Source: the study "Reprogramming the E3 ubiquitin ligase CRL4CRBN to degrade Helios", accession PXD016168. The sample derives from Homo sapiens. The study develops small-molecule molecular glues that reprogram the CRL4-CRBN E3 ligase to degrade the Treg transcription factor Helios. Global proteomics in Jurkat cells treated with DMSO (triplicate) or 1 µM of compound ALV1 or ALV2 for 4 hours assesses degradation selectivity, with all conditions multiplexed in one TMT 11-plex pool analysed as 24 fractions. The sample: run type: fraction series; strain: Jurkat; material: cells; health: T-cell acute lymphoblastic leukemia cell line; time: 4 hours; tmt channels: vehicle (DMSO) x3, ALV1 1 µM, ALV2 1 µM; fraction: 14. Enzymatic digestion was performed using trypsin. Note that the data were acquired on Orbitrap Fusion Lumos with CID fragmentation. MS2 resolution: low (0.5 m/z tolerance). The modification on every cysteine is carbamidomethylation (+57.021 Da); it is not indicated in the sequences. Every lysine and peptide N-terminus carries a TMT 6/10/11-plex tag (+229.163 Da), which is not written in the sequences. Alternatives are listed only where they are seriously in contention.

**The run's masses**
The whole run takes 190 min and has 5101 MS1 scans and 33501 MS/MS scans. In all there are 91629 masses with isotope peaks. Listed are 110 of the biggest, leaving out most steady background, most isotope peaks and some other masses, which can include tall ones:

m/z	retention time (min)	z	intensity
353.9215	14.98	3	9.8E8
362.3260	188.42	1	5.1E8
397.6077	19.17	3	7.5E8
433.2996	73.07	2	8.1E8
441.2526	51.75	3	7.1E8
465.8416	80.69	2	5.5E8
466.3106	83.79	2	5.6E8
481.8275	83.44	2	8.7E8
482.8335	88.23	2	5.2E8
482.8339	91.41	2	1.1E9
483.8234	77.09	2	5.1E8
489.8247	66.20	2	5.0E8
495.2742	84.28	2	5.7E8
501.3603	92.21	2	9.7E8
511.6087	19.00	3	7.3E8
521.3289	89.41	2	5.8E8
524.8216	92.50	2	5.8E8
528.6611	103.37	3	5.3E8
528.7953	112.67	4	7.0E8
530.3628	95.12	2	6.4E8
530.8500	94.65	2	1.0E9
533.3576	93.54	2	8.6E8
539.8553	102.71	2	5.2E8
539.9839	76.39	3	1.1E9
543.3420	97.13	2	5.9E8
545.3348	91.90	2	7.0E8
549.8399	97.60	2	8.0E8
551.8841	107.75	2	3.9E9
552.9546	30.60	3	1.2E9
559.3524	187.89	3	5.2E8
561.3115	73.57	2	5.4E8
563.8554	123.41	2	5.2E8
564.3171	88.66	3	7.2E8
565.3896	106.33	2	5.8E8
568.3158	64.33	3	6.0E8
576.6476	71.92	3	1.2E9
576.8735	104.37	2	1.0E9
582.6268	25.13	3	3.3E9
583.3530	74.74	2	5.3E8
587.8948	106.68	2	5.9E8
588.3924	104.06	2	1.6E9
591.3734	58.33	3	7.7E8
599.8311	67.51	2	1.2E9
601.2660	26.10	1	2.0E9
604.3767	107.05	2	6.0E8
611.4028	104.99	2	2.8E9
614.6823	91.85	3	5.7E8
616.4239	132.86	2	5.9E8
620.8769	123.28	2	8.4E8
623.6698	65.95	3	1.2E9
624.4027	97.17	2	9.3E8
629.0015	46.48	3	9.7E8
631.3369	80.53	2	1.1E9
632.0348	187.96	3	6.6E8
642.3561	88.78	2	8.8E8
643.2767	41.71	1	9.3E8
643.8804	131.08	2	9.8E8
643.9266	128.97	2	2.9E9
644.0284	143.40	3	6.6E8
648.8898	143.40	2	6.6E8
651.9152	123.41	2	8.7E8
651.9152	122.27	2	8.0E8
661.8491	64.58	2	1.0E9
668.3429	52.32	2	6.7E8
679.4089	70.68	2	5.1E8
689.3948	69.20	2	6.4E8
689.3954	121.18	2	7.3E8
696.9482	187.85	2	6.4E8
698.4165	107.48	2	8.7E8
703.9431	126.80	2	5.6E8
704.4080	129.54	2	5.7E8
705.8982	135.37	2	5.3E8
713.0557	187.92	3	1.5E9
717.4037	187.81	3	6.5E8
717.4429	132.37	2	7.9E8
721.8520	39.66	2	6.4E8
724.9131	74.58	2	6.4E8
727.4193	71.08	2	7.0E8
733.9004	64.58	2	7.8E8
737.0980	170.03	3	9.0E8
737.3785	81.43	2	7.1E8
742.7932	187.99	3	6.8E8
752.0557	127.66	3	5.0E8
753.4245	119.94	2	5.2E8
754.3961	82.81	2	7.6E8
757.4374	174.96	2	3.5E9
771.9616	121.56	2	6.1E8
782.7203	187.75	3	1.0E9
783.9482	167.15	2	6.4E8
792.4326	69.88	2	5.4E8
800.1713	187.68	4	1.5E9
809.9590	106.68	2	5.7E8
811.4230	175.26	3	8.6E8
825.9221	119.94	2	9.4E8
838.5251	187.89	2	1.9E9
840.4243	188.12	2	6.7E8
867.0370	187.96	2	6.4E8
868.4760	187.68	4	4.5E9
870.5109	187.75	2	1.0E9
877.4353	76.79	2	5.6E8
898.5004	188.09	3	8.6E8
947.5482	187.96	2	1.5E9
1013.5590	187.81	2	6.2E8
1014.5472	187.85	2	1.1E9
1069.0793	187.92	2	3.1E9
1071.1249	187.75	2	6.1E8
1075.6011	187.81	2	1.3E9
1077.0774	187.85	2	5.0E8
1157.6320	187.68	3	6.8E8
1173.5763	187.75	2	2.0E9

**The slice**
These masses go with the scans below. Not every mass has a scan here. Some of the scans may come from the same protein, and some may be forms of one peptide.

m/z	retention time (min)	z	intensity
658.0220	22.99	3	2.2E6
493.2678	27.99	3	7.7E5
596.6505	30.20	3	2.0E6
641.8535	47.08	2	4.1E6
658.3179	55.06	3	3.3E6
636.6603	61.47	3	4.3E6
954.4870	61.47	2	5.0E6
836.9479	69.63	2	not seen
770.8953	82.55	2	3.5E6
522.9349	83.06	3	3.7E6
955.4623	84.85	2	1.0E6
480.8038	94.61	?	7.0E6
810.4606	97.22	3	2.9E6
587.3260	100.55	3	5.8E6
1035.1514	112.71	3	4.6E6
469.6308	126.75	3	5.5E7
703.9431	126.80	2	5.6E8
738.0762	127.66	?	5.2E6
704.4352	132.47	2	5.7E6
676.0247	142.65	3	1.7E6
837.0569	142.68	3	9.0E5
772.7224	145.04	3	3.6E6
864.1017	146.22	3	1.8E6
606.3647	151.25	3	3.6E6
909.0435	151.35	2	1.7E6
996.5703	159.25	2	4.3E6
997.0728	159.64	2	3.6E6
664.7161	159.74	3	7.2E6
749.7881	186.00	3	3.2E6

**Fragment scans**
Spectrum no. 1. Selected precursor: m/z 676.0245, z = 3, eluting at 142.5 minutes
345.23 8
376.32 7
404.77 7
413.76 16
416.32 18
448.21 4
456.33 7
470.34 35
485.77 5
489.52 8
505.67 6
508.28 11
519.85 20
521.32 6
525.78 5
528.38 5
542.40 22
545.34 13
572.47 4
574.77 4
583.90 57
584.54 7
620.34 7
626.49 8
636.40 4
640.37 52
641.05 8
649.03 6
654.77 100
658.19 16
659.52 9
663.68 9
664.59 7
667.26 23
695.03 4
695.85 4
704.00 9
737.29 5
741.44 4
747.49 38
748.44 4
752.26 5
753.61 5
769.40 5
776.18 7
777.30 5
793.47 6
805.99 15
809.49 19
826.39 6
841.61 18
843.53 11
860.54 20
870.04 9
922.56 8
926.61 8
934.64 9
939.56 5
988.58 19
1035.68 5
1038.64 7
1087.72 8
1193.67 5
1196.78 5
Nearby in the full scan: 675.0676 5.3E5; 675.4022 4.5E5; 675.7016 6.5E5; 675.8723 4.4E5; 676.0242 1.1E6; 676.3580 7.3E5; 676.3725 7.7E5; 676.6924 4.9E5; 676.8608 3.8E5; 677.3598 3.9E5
Best hit: EHDSQIVQIAMEAGLR - 99%
From: Roquin-1 (RC3H1, Q5TC82)
Peak assignments: y3 345.23; y4 416.32; y5 545.34; y7 747.49; y8 860.54; y9 988.58; y10 1087.72; b5 826.39; b5^2 413.76; b6 939.56; b6^2 470.34; b7 1038.64; b7^2 519.85; b8^2 583.90; b9^2 640.37; b11^2 741.44; b12^2 805.99; b13^2 841.61; b14^2 870.04; b15^2 926.61; y5-17 528.38; y8-17 843.53; b5-17 809.49; b6-17 922.56; y7 M+1 748.44

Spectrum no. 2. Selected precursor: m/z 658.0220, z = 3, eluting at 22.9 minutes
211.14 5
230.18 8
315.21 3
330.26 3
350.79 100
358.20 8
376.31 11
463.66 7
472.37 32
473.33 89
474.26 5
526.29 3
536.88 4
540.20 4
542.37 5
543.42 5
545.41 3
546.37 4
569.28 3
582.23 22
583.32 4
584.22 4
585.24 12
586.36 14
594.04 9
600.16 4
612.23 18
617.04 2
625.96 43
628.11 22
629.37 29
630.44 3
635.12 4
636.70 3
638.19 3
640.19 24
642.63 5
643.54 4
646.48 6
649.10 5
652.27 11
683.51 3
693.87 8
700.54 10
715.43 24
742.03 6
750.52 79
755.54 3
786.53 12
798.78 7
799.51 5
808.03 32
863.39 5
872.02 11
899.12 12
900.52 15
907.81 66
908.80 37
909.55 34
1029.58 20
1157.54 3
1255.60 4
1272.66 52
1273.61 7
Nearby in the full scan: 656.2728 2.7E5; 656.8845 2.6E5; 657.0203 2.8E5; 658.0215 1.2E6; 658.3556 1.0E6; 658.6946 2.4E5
Best hit: QDLEANEQDARPK - 99%
From: Isoform 3 of Ligand-dependent corepressor (LCOR, Q96JN0-3)
Peak assignments: y1 376.31; y4 700.54; y4^2 350.79; y6^2 472.37; y7^2 536.88; y8^2 594.04; y10^2 693.87; y12^2 808.03; b3 586.36; b4 715.43; b5 786.53; b6 900.52; b7 1029.58; b8 1157.54; b9 1272.66; y4-17 683.51; b3-17 569.28; b9-17 1255.60; b9-18^2 628.11; a1 330.26; y2 or b2 473.33; y9^2 or y3 629.37; b11^2 or y11^2 750.52; p-18^3 652.27; b9 M+1 1273.61

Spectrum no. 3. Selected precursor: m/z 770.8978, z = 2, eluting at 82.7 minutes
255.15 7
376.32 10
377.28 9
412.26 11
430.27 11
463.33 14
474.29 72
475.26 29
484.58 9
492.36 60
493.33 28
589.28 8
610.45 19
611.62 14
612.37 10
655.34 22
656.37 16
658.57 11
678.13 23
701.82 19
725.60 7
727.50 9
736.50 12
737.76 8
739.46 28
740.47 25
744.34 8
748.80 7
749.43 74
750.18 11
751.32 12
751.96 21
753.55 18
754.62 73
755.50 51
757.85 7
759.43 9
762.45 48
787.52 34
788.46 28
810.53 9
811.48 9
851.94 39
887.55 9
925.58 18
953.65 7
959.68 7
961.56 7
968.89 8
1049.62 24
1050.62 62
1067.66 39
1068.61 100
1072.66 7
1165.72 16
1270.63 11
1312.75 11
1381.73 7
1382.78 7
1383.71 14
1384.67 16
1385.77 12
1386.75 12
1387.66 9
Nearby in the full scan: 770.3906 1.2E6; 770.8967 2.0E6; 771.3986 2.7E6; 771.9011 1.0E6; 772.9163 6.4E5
Best hit: FDYVPTDTTPR - 99%
From: ATPase MORC2 (MORC2, Q9Y6X9)
Peak assignments: y4 474.29; y5 589.28; y7 787.52; b2 492.36; b3 655.34; b4 754.62; b7 1067.66; y2-17 255.15; b4-18 736.50; y9 or b7-18 1049.62; y4 M+1 475.26

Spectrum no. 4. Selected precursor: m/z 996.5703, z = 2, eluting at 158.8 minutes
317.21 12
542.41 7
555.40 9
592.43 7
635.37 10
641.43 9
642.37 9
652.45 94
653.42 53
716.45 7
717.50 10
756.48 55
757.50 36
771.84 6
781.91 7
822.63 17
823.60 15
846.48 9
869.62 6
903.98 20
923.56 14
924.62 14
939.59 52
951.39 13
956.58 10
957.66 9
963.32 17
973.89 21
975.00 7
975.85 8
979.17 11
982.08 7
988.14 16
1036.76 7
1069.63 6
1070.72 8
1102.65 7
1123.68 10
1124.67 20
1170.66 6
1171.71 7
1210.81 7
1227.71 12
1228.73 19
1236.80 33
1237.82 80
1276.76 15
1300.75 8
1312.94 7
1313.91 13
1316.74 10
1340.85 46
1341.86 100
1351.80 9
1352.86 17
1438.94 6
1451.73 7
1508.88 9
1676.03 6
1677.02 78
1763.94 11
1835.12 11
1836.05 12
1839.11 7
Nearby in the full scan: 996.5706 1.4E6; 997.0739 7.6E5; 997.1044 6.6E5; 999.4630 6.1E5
Best hit: SPAGVDLSLTGLPPPVSR - 99%
From: Centrosomal protein of 131 kDa (CEP131, Q9UPN4)
Peak assignments: y5 555.40; y6 652.45; y8 822.63; y9 923.56; y10 1036.76; y11 1123.68; y12 1236.80; y13 1351.80; y17 1676.03; b1 317.21; b4 542.41; b5 641.43; b6 756.48; b7 869.62; b8 956.58; b9 1069.63; b10 1170.66; b11 1227.71; b12 1340.85; y6-17 635.37; b11-17 1210.81; a12 1312.94

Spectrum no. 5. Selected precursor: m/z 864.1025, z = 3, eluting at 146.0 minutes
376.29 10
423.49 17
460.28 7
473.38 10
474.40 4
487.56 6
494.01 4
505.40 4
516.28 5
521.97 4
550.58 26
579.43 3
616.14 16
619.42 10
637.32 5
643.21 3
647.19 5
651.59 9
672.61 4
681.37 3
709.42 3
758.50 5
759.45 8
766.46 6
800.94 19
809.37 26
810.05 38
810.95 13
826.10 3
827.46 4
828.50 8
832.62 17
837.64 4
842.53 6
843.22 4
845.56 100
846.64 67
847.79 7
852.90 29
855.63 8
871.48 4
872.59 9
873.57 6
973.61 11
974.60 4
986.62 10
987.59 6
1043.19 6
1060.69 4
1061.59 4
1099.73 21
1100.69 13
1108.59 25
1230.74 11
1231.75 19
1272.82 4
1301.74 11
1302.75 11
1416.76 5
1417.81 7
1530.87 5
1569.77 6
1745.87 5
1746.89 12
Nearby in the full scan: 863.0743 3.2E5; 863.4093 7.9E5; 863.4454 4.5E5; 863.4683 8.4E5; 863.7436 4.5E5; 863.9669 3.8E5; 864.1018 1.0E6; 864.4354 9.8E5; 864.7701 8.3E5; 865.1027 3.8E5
Best hit: VMPSDLNLMADNSQPENEK - 99%
From: Forkhead box protein K2 (FOXK2, Q01167)
Peak assignments: y1 376.29; y2 505.40; y3 619.42; y5 845.56; y5^2 423.49; y6 973.61; y7 1060.69; b2 460.28; b5 759.45; b6 872.59; b7 986.62; b8 1099.73; b8^2 550.58; b9 1230.74; b9^2 616.14; b10 1301.74; b10^2 651.59; b11 1416.76; b12 1530.87; b13^2 809.37; b14 1745.87; y5-18 827.46; y5-17 828.50; y5 M+1 846.64; y6 M+1 974.60; b7 M+1 987.59; y7 M+1 1061.59; b8 M+1 1100.69; b10 M+1 1302.75

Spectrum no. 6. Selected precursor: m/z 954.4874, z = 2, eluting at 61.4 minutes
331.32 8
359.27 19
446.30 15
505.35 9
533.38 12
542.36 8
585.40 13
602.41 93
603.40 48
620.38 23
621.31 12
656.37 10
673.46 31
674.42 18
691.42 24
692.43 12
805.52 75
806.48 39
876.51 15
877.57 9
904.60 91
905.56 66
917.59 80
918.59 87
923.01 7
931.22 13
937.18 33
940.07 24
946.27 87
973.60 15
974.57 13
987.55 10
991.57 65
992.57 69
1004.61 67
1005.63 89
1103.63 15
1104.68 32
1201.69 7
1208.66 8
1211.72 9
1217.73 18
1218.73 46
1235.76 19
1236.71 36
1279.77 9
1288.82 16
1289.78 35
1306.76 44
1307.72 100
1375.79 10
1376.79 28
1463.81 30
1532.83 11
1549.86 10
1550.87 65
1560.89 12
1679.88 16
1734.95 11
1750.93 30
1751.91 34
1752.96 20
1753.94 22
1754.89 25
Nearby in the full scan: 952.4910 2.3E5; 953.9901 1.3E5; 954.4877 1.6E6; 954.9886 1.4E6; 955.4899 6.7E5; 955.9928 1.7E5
Best hit: ESSSANVSPFAPGVSSR - 99%
From: HEAT repeat-containing protein 5B (HEATR5B, Q9P2D3)
Peak assignments: y6 602.41; y7 673.46; y9 917.59; y10 1004.61; y11 1103.63; y12 1217.73; y13 1288.82; y14 1375.79; y16 1549.86; b1 359.27; b2 446.30; b3 533.38; b4 620.38; b5 691.42; b6 805.52; b7 904.60; b8 991.57; b10 1235.76; b11 1306.76; y6-17 585.40; y7-17 656.37; y10-17 987.55; y16-17 1532.83; b8-18 973.60; a7 876.51; y5 or a3 505.35; y6 M+1 603.40; b4 M+1 621.31; y7 M+1 674.42; b5 M+1 692.43; b6 M+1 806.48; b7 M+1 905.56

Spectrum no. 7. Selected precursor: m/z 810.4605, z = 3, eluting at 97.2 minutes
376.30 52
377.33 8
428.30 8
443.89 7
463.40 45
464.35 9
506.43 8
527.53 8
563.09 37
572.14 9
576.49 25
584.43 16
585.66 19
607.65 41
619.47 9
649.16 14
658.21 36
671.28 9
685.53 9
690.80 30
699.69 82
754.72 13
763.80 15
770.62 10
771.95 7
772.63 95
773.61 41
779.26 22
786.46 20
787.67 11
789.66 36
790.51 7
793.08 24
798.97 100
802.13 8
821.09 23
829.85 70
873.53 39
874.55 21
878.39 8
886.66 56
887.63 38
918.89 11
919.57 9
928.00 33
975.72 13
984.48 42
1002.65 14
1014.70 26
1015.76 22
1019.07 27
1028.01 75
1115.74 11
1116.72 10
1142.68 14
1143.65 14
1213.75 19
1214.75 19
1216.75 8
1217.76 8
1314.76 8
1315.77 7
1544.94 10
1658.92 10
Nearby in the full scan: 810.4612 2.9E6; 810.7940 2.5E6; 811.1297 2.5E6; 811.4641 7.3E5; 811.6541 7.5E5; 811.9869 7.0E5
Best hit: ASPVTTSPTAATTQNPVLSK - 99%
From: Isoform 3 of Ligand-dependent corepressor (LCOR, Q96JN0-3) (or a close relative)
Peak assignments: y1 376.30; y2 463.40; y3 576.49; y5 772.63; y6 886.66; y6^2 443.89; y7 1014.70; y8 1115.74; y9 1216.75; y13^2 779.26; b4 584.43; b5 685.53; b6 786.46; b7 873.53; b10 1142.68; b10^2 572.14; b11 1213.75; b11^2 607.65; b12 1314.76; b12^2 658.21; b15^2 829.85; b16^2 878.39; b18^2 984.48; b19^2 1028.01; b10-18^2 563.09; b12-18^2 649.16; b13-18^2 699.69; y1 M+1 377.33; y2 M+1 464.35; y5 M+1 773.61; b7 M+1 874.55; y6 M+1 887.63; y8 M+1 1116.72; b12 M+1 1315.77

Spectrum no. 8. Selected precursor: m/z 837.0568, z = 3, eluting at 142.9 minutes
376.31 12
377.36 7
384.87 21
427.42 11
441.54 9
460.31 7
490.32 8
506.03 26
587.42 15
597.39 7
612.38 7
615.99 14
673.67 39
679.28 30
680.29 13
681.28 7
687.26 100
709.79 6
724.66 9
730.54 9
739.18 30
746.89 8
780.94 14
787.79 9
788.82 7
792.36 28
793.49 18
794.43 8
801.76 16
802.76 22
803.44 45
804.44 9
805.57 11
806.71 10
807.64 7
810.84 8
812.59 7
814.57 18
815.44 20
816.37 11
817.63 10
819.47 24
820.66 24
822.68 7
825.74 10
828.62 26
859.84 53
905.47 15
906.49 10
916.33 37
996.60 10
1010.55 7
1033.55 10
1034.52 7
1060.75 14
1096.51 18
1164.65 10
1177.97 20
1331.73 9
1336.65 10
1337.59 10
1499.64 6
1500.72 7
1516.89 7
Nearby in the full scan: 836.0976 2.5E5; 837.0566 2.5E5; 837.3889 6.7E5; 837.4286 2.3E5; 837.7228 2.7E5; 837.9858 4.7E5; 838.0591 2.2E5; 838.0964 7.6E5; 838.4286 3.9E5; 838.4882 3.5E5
Best hit: MVHNGIEYGDMQLICEAYH - 99%
From: 6-phosphogluconate dehydrogenase, decarboxylating (PGD, P52209)
Peak assignments: y5 679.28; y6 792.36; y7 905.47; y8 1033.55; y9 1164.65; y11 1336.65; y12 1499.64; b2 460.31; b3 597.39; b5^2 384.87; b6^2 441.54; b7 1010.55; b7^2 506.03; b8^2 587.42; b9^2 615.99; b10^2 673.67; b11^2 739.18; b12^2 802.76; b13^2 859.84; b14^2 916.33; b16^2 1060.75; b18^2 1177.97; y5 M+1 680.29; y6 M+1 793.49; y7 M+1 906.49; y8 M+1 1034.52; y11 M+1 1337.59; y12 M+1 1500.72

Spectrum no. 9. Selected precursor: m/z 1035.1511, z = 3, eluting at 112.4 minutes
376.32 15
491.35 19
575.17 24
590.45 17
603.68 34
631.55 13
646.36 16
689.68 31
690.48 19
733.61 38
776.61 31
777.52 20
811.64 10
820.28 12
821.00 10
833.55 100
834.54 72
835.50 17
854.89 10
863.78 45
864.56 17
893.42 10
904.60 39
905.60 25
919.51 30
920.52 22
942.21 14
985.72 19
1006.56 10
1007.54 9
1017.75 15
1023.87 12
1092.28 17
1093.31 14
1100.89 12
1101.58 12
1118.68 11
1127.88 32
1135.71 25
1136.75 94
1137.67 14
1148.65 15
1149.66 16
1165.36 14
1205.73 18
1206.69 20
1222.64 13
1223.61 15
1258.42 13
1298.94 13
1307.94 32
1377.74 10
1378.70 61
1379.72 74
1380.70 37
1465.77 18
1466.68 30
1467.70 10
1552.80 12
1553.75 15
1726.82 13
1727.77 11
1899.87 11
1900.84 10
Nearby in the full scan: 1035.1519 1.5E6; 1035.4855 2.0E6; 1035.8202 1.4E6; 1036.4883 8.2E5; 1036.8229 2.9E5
Best hit: SEEASWSESGVSSSSGDGPFAGGEVDK - 99%
From: GRIP and coiled-coil domain-containing protein 1 (GCC1, Q96CN9)
Peak assignments: y1 376.32; y2 491.35; y3 590.45; y6 833.55; y7 904.60; y9 1148.65; y9^2 575.17; y10 1205.73; y10^2 603.68; y12 1377.74; y12^2 689.68; b4 646.36; b6 919.51; b7 1006.56; b8 1135.71; b9 1222.64; b11 1378.70; b12 1465.77; b13 1552.80; b15 1726.82; b20^2 1100.89; y5 or y14^2 776.61; b14-18^2 or y15-17^2 811.64; y15^2 or b14^2 820.28; y16^2 or b15^2 863.78; y7 M+1 905.60; b6 M+1 920.52; b15 M+1 1727.77

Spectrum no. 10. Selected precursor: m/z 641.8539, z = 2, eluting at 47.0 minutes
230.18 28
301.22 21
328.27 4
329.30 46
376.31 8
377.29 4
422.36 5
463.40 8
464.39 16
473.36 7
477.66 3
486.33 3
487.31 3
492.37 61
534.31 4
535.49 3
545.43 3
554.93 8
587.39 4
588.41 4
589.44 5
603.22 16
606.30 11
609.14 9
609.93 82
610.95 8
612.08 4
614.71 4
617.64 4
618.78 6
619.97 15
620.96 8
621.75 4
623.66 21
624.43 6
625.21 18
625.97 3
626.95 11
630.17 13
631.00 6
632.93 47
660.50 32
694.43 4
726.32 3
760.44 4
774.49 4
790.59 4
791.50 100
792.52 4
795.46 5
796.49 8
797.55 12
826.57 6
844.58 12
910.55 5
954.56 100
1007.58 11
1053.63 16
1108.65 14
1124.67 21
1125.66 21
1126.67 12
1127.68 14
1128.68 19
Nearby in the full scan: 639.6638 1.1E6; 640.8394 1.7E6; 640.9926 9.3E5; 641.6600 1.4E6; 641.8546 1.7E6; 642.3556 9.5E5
Best hit: VYPAPSYTR - 99%
From: Roquin-1 (RC3H1, Q5TC82)
Peak assignments: y6 694.43; y7 791.50; y8 954.56; b1 329.30; b2 492.37; b3 589.44; b4 660.50; b6 844.58; b7 1007.58; b8 1108.65; y3-17 422.36; y5-17 606.30; y7-17 774.49; b6-18 826.57; a1 301.22; a2 464.39; p-18^2 632.93; y7 M+1 792.52

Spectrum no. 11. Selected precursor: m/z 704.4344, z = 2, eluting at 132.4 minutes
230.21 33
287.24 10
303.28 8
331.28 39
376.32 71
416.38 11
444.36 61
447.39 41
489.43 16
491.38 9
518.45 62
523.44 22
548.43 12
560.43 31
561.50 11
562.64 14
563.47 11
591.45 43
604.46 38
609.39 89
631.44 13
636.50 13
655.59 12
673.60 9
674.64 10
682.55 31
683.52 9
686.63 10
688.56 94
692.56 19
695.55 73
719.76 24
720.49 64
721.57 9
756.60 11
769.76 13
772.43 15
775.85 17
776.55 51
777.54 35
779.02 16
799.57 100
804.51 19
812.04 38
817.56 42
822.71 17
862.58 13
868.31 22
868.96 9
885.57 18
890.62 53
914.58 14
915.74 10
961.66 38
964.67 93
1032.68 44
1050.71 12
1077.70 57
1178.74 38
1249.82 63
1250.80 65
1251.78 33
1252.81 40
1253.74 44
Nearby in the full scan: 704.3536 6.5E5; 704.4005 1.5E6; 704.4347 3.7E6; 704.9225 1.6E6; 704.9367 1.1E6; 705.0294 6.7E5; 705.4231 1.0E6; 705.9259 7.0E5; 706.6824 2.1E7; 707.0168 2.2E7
Best hit: TIFQ(deam)GIAAK - 99%
From: 6-phosphogluconate dehydrogenase, decarboxylating (PGD, P52209)
Peak assignments: y1 376.32; y2 447.39; y3 518.45; y4 631.44; y5 688.56; y6 817.56; y7 964.67; y8 1077.70; b1 331.28; b2 444.36; b3 591.45; b4 720.49; b6 890.62; b7 961.66; b8 1032.68; a1 303.28; a2 416.38; a6 862.58; p-18^2 695.55; b4 M+1 721.57

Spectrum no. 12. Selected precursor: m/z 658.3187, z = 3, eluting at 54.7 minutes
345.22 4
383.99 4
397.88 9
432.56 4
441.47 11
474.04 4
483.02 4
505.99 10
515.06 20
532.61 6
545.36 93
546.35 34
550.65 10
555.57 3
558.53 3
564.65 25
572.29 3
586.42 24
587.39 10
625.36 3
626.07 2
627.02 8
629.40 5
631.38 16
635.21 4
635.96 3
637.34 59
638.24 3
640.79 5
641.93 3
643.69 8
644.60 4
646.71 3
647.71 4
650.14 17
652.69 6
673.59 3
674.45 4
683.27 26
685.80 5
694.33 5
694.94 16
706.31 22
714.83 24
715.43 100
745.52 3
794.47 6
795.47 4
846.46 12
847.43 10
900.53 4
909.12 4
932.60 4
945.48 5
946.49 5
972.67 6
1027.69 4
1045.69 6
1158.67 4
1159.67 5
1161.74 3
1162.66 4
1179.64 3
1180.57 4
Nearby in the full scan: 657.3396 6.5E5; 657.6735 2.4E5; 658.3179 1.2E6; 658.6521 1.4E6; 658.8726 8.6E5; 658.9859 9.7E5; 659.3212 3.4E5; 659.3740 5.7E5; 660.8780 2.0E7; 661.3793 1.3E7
Best hit: LGGEAHSM(ox)VWDPSGER - 90%
From: Aladin (AAAS, Q9NRG9)
Peak assignments: y5 545.36; y7 846.46; y8 945.48; y10 1179.64; y12^2 694.33; b4 586.42; b6 794.47; b6^2 397.88; b7^2 441.47; b8^2 515.06; b9^2 564.65; b11^2 714.83; y11-18^2 650.14; b8-18^2 505.99; y5 M+1 546.35; b4 M+1 587.39

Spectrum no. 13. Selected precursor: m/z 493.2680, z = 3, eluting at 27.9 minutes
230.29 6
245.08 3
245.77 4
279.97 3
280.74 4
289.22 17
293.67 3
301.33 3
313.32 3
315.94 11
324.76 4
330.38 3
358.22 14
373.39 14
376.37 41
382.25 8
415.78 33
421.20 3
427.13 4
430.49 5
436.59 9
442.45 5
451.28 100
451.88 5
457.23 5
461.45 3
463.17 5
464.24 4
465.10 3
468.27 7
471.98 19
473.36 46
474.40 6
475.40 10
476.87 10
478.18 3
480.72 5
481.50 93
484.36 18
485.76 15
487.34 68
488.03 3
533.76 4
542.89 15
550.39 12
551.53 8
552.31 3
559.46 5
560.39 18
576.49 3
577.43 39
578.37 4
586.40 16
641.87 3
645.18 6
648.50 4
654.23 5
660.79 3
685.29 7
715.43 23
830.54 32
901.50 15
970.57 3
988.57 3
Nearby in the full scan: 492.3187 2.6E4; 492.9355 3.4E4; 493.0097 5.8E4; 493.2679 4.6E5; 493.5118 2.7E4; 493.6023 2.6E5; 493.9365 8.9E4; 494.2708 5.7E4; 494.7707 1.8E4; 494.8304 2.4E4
Best hit: QDLEDASNK - 99%
From: GRIP and coiled-coil domain-containing protein 1 (GCC1, Q96CN9)
Peak assignments: y1 376.37; y2^2 245.77; y3 577.43; y3^2 289.22; y4 648.50; y4^2 324.76; y5^2 382.25; b2 473.36; b3 586.40; b4 715.43; b5 830.54; b5^2 415.78; b6 901.50; b6^2 451.28; b7 988.57; y3-18 559.46; y3-17 560.39; y4-18^2 315.94; y5-18^2 373.39; b7-18 970.57; b7-18^2 485.76; b8-18^2 542.89; a1 330.38; b1 or b4^2 358.22; p-18^3 487.34; b2 M+1 474.40; y3 M+1 578.37

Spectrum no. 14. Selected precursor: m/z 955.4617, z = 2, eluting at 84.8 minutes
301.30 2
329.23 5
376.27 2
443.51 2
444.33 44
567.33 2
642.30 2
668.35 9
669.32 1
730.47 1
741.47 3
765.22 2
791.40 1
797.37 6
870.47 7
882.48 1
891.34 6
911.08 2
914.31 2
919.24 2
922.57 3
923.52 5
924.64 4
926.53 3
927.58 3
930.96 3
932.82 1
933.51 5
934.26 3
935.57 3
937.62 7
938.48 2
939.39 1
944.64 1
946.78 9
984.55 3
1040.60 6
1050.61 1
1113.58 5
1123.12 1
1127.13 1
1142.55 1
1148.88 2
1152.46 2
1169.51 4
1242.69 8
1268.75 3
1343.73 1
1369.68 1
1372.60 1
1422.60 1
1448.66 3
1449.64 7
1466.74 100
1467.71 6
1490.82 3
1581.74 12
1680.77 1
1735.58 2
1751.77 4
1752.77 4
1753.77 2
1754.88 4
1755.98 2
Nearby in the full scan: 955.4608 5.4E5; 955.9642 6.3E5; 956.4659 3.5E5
Best hit: VDPTVENEETFMNR - 99%
From: Mortality factor 4-like protein 1 (MORF4L1, Q9UBU8)
Peak assignments: y4 567.33; y5 668.35; y6 797.37; y7 926.53; y8 1040.60; y9 1169.51; y12 1466.74; y13 1581.74; b1 329.23; b2 444.33; b5 741.47; b6 870.47; b7 984.55; b8 1113.58; b9 1242.69; b10 1343.73; b11 1490.82; y12-18 1448.66; y12-17 1449.64; a1 301.30; p-18^2 946.78; y5 M+1 669.32; y7 M+1 927.58; y12 M+1 1467.71

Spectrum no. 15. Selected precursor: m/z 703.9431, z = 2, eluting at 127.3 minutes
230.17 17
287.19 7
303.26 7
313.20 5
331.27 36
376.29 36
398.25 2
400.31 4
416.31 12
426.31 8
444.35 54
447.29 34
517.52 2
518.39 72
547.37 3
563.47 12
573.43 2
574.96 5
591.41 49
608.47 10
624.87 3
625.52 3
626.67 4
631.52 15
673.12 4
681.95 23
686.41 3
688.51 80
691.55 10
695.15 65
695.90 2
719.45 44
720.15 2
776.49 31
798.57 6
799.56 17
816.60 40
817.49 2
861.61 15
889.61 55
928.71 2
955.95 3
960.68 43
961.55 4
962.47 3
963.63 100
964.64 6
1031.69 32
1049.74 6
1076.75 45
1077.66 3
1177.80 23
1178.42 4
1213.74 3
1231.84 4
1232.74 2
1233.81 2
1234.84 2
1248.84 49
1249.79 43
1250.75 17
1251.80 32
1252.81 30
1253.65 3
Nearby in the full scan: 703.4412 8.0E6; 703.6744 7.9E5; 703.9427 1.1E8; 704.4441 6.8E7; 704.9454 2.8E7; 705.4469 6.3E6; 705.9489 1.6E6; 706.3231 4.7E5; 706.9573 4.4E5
Against scan 11, this peptide measures about 0.98 Da lighter. Recurring here: that scan's b1, b2, b3, y1, y2, y3, y4 and y5.
Best hit: TIFQGIAAK - 99%
From: 6-phosphogluconate dehydrogenase, decarboxylating (PGD, P52209)
Peak assignments: y1 376.29; y2 447.29; y3 518.39; y4 631.52; y5 688.51; y6 816.60; y7 963.63; y8 1076.75; b1 331.27; b2 444.35; b3 591.41; b4 719.45; b5 776.49; b6 889.61; b7 960.68; b8 1031.69; y6-18 798.57; y6-17 799.56; b2-18 426.31; b3-18 573.43; a1 303.26; a2 416.31; a3 563.47; a4 691.55; a6 861.61; p-18^2 695.15; y6 M+1 817.49; b7 M+1 961.55; y7 M+1 964.64; y8 M+1 1077.66

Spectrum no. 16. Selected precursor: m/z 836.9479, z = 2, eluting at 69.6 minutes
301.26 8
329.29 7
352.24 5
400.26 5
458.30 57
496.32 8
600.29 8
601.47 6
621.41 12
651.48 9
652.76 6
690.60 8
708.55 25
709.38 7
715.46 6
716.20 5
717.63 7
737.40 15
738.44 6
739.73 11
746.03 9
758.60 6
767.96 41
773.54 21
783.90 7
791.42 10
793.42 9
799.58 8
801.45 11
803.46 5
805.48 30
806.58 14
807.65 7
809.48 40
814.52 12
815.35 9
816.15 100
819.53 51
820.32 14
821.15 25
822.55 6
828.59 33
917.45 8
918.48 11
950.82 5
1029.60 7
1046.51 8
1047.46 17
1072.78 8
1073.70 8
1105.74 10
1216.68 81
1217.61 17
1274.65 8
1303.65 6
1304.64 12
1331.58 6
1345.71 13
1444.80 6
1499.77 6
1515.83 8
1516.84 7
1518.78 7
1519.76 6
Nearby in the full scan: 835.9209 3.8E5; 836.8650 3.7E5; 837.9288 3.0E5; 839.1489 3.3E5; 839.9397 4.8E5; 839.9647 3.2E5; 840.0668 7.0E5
Best hit: no peptide assigned

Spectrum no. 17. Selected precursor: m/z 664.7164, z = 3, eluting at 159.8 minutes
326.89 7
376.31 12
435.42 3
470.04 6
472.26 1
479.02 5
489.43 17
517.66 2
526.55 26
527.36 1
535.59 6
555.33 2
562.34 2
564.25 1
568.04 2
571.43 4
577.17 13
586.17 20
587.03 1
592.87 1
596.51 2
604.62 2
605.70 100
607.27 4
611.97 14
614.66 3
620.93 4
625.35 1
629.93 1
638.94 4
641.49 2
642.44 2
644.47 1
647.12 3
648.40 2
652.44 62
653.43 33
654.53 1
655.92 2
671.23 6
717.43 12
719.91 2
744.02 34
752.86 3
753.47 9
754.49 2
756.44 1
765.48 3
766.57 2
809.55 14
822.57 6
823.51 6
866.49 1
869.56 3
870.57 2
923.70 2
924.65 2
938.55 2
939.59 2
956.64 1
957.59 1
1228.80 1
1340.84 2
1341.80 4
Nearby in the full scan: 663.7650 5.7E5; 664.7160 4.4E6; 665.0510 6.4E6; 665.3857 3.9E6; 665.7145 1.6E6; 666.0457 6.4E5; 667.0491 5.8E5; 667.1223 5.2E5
The same neutral mass as scan 4, in a different charge state. Shared peaks include that scan's b5, b7, b12, y5, y6, y8 and y9.
Best hit: SPAGVDLSLTGLPPPVSR - 99%
From: Centrosomal protein of 131 kDa (CEP131, Q9UPN4)
Peak assignments: y5 555.33; y6 652.44; y6^2 326.89; y7 765.48; y8 822.57; y9 923.70; y11^2 562.34; b5 641.49; b7 869.56; b9^2 535.59; b10^2 586.17; b12 1340.84; b9-18^2 526.55; b10-18^2 577.17; b11-18^2 605.70; y6 M+1 653.43

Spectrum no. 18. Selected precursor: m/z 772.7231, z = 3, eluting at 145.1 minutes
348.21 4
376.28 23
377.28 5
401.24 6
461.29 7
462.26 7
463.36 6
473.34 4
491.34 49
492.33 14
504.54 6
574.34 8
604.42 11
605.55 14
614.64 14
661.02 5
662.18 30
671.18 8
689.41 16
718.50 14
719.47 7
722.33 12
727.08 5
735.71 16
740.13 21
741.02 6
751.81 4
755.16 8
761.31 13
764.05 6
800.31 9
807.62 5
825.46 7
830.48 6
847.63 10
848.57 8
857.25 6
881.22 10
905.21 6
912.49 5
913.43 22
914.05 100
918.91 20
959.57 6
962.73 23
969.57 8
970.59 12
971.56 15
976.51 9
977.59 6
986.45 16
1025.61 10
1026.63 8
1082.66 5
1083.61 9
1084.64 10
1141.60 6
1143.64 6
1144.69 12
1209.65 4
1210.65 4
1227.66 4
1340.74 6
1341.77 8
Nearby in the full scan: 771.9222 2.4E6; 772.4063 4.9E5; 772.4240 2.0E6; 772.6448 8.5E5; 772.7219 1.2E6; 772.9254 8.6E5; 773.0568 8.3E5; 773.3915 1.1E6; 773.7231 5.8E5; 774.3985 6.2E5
Best hit: DTYDTSIDSLEENLDK - 99%
From: Isoform 3 of Ligand-dependent corepressor (LCOR, Q96JN0-3)
Peak assignments: y1 376.28; y2 491.34; y3 604.42; y4 718.50; y5 847.63; y6 976.51; y15^2 986.45; b5 825.46; b6 912.49; b7 1025.61; b9 1227.66; b9^2 614.64; b10 1340.74; b10^2 671.18; b11^2 735.71; b12^2 800.31; b14^2 913.43; y2-18 473.34; y5-17 830.48; y6-17 959.57; b9-18 1209.65; b9-18^2 605.55; y1 M+1 377.28; y2 M+1 492.33; y4 M+1 719.47

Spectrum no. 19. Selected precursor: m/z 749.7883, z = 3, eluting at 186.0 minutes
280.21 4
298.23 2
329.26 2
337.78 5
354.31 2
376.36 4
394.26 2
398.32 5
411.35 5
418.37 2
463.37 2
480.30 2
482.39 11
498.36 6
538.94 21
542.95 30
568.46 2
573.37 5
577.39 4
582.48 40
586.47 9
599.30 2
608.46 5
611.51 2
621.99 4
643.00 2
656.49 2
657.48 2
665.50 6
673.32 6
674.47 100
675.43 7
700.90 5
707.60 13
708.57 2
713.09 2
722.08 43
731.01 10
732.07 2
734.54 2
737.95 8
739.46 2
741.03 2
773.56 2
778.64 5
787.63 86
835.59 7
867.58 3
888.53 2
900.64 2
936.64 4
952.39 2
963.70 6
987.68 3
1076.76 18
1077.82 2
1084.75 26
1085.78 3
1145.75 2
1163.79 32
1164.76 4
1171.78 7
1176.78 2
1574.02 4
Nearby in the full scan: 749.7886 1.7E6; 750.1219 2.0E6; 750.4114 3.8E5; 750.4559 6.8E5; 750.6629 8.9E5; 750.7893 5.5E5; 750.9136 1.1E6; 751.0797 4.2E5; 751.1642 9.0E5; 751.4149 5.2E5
Best hit: PAPLVQQLSPSLLPNSK - 99%
From: ATPase MORC2 (MORC2, Q9Y6X9)
Peak assignments: y1 376.36; y2 463.37; y3 577.39; y4 674.47; y4^2 337.78; y6 900.64; y7 987.68; y8 1084.75; y8^2 542.95; y9 1171.78; y9^2 586.47; b2 398.32; b4 608.46; b5 707.60; b6 835.59; b7 963.70; b7^2 482.39; b8 1076.76; b8^2 538.94; b9 1163.79; b9^2 582.48; b12^2 731.01; b13 1574.02; b16^2 936.64; b9-18 1145.75; b9-18^2 573.37; b10-18^2 621.99; b11-18^2 665.50; b12-18^2 722.08; b13-18^2 778.64; y5 or b13^2 787.63; y4 M+1 675.43; b5 M+1 708.57; b8 M+1 1077.82; y8 M+1 1085.78; b9 M+1 1164.76

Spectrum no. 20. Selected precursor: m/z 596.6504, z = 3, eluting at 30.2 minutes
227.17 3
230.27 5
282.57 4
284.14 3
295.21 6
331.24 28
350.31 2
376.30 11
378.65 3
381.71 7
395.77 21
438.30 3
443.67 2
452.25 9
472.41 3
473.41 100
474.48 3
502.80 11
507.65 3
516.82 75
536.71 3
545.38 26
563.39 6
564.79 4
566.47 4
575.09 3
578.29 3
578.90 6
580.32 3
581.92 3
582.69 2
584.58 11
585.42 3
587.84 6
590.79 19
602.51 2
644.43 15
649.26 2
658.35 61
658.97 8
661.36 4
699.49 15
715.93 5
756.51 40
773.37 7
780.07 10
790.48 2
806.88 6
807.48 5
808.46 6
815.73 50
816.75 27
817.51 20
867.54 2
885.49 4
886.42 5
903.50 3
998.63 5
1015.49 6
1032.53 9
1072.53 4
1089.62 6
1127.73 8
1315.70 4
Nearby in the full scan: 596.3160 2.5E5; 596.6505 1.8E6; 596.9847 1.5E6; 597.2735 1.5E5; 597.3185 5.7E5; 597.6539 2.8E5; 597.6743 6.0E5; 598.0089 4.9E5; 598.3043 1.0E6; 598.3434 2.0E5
Best hit: CRDELEGPEPK - 99%
From: Leucine zipper putative tumor suppressor 1 (LZTS1, Q9Y250)
Peak assignments: y1 376.30; y2 473.41; y3 602.51; y4 699.49; y4^2 350.31; y5 756.51; y7 998.63; y8 1127.73; b3 661.36; b3^2 331.24; b4 790.48; b4^2 395.77; b5 903.50; b5^2 452.25; b6 1032.53; b6^2 516.82; b7 1089.62; b7^2 545.38; b9 1315.70; b9^2 658.35; y6-18 867.54; b3-17 644.43; b4-17 773.37; b6-17 1015.49; b7-17 1072.53; p-18^3 590.79; y2 M+1 474.48

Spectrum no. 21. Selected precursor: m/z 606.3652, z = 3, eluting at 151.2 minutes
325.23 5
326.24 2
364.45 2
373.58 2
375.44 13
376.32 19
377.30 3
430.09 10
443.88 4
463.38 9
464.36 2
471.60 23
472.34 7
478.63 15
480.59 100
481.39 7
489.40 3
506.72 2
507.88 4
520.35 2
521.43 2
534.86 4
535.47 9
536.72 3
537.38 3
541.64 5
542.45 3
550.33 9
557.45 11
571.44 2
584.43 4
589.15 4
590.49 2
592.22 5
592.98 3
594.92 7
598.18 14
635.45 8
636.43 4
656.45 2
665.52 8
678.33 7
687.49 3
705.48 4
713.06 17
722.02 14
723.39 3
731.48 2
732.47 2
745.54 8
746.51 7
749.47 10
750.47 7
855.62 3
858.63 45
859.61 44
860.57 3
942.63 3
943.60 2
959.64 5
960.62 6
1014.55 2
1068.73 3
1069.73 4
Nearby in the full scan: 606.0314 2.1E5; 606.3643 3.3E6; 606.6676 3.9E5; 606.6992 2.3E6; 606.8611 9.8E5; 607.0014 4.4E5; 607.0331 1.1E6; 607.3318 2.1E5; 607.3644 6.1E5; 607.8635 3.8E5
Best hit: ITTSLLPINN(deam)GSK - 95%
From: Sorting nexin-1 (SNX1, Q13596)
Peak assignments: y1 376.32; y2 463.38; y3 520.35; y4 635.45; y5 749.47; y5^2 375.44; y7 959.64; y7^2 480.59; y11^2 687.49; b5 745.54; b6 858.63; b6^2 430.09; b7^2 478.63; b8 1068.73; b8^2 534.86; y5-17 732.47; y1 M+1 377.30; y2 M+1 464.36; y4 M+1 636.43

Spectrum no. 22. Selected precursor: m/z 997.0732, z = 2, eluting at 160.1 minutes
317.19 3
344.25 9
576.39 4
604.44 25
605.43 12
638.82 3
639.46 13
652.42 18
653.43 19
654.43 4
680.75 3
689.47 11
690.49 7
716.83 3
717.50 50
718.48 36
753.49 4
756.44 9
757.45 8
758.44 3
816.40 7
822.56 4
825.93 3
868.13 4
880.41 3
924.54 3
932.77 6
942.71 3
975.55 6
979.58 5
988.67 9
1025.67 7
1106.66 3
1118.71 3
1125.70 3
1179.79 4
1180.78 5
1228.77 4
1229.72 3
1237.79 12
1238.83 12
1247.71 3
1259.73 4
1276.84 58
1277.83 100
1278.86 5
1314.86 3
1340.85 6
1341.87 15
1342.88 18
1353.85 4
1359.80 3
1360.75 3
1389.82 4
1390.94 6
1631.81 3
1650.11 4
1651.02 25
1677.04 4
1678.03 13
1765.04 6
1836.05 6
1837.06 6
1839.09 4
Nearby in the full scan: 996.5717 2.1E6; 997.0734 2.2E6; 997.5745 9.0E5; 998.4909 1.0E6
Best hit: SPAGVDLSLTGLPPPVSR via the M+1 peak - 30%; or none of these - 70%
From: Centrosomal protein of 131 kDa (CEP131, Q9UPN4), if the peptide is right
Peak assignments: y6 652.42; y8 822.56; b1 317.19; b6 756.44; b12 1340.85; b15 1631.81; y3-17 344.25; y11-17 1106.66

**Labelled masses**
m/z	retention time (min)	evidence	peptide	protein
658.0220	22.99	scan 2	QDLEANEQDARPK	LCOR
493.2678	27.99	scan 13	QDLEDASNK	GCC1
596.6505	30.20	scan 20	CRDELEGPEPK	LZTS1
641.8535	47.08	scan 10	VYPAPSYTR	RC3H1
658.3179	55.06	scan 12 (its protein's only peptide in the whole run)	LGGEAHSM(ox)VWDPSGER	AAAS (rests on one peptide)
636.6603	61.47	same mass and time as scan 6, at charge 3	ESSSANVSPFAPGVSSR	HEATR5B
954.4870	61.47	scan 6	ESSSANVSPFAPGVSSR	HEATR5B
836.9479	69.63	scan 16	not assigned	-
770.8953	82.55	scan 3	FDYVPTDTTPR	MORC2
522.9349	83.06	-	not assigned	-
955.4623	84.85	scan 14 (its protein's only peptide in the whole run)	VDPTVENEETFMNR	MORF4L1 (rests on one peptide)
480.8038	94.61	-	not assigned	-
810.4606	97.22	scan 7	ASPVTTSPTAATTQNPVLSK	LCOR (or a close relative)
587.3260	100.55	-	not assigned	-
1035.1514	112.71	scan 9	SEEASWSESGVSSSSGDGPFAGGEVDK	GCC1
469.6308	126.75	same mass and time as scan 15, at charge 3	TIFQGIAAK	PGD
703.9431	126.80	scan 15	TIFQGIAAK	PGD
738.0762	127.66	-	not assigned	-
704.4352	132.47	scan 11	TIFQ(deam)GIAAK	PGD
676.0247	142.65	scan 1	EHDSQIVQIAMEAGLR	RC3H1
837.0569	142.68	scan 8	MVHNGIEYGDMQLICEAYH	PGD
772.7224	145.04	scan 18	DTYDTSIDSLEENLDK	LCOR
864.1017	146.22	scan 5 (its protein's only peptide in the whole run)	VMPSDLNLMADNSQPENEK	FOXK2 (rests on one peptide)
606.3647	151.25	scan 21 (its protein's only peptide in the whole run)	ITTSLLPINN(deam)GSK	SNX1 (rests on one peptide)
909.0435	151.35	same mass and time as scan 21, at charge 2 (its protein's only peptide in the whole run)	ITTSLLPINN(deam)GSK	SNX1 (rests on one peptide)
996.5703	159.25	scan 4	SPAGVDLSLTGLPPPVSR	CEP131
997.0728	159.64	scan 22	SPAGVDLSLTGLPPPVSR via the M+1 peak (only a guess)	CEP131, if the peptide is right
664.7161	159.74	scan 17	SPAGVDLSLTGLPPPVSR	CEP131
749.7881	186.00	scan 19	PAPLVQQLSPSLLPNSK	MORC2

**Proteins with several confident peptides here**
- Scans 1 and 10: 2 peptides of Roquin-1 (RC3H1, Q5TC82). These scans cover residues 282-297 and 675-683 of its 1133 residues.
- Scans 2, 7 and 18: 3 peptides of Isoform 3 of Ligand-dependent corepressor (LCOR, Q96JN0-3). These scans cover residues 36-55, 379-391 and 787-802 of its 1557 residues. 1 of the peptides could also come from a close relative.
- Scans 3 and 19: 2 peptides of ATPase MORC2 (MORC2, Q9Y6X9). These scans cover residues 688-704 and 828-838 of its 1032 residues.
- Scans 8, 11 and 15: 2 peptides of 6-phosphogluconate dehydrogenase, decarboxylating (PGD, P52209). These scans cover residues 155-163 and 185-203 of its 483 residues.
- Scans 9 and 13: 2 peptides of GRIP and coiled-coil domain-containing protein 1 (GCC1, Q96CN9). These scans cover residues 130-156 and 195-203 of its 775 residues.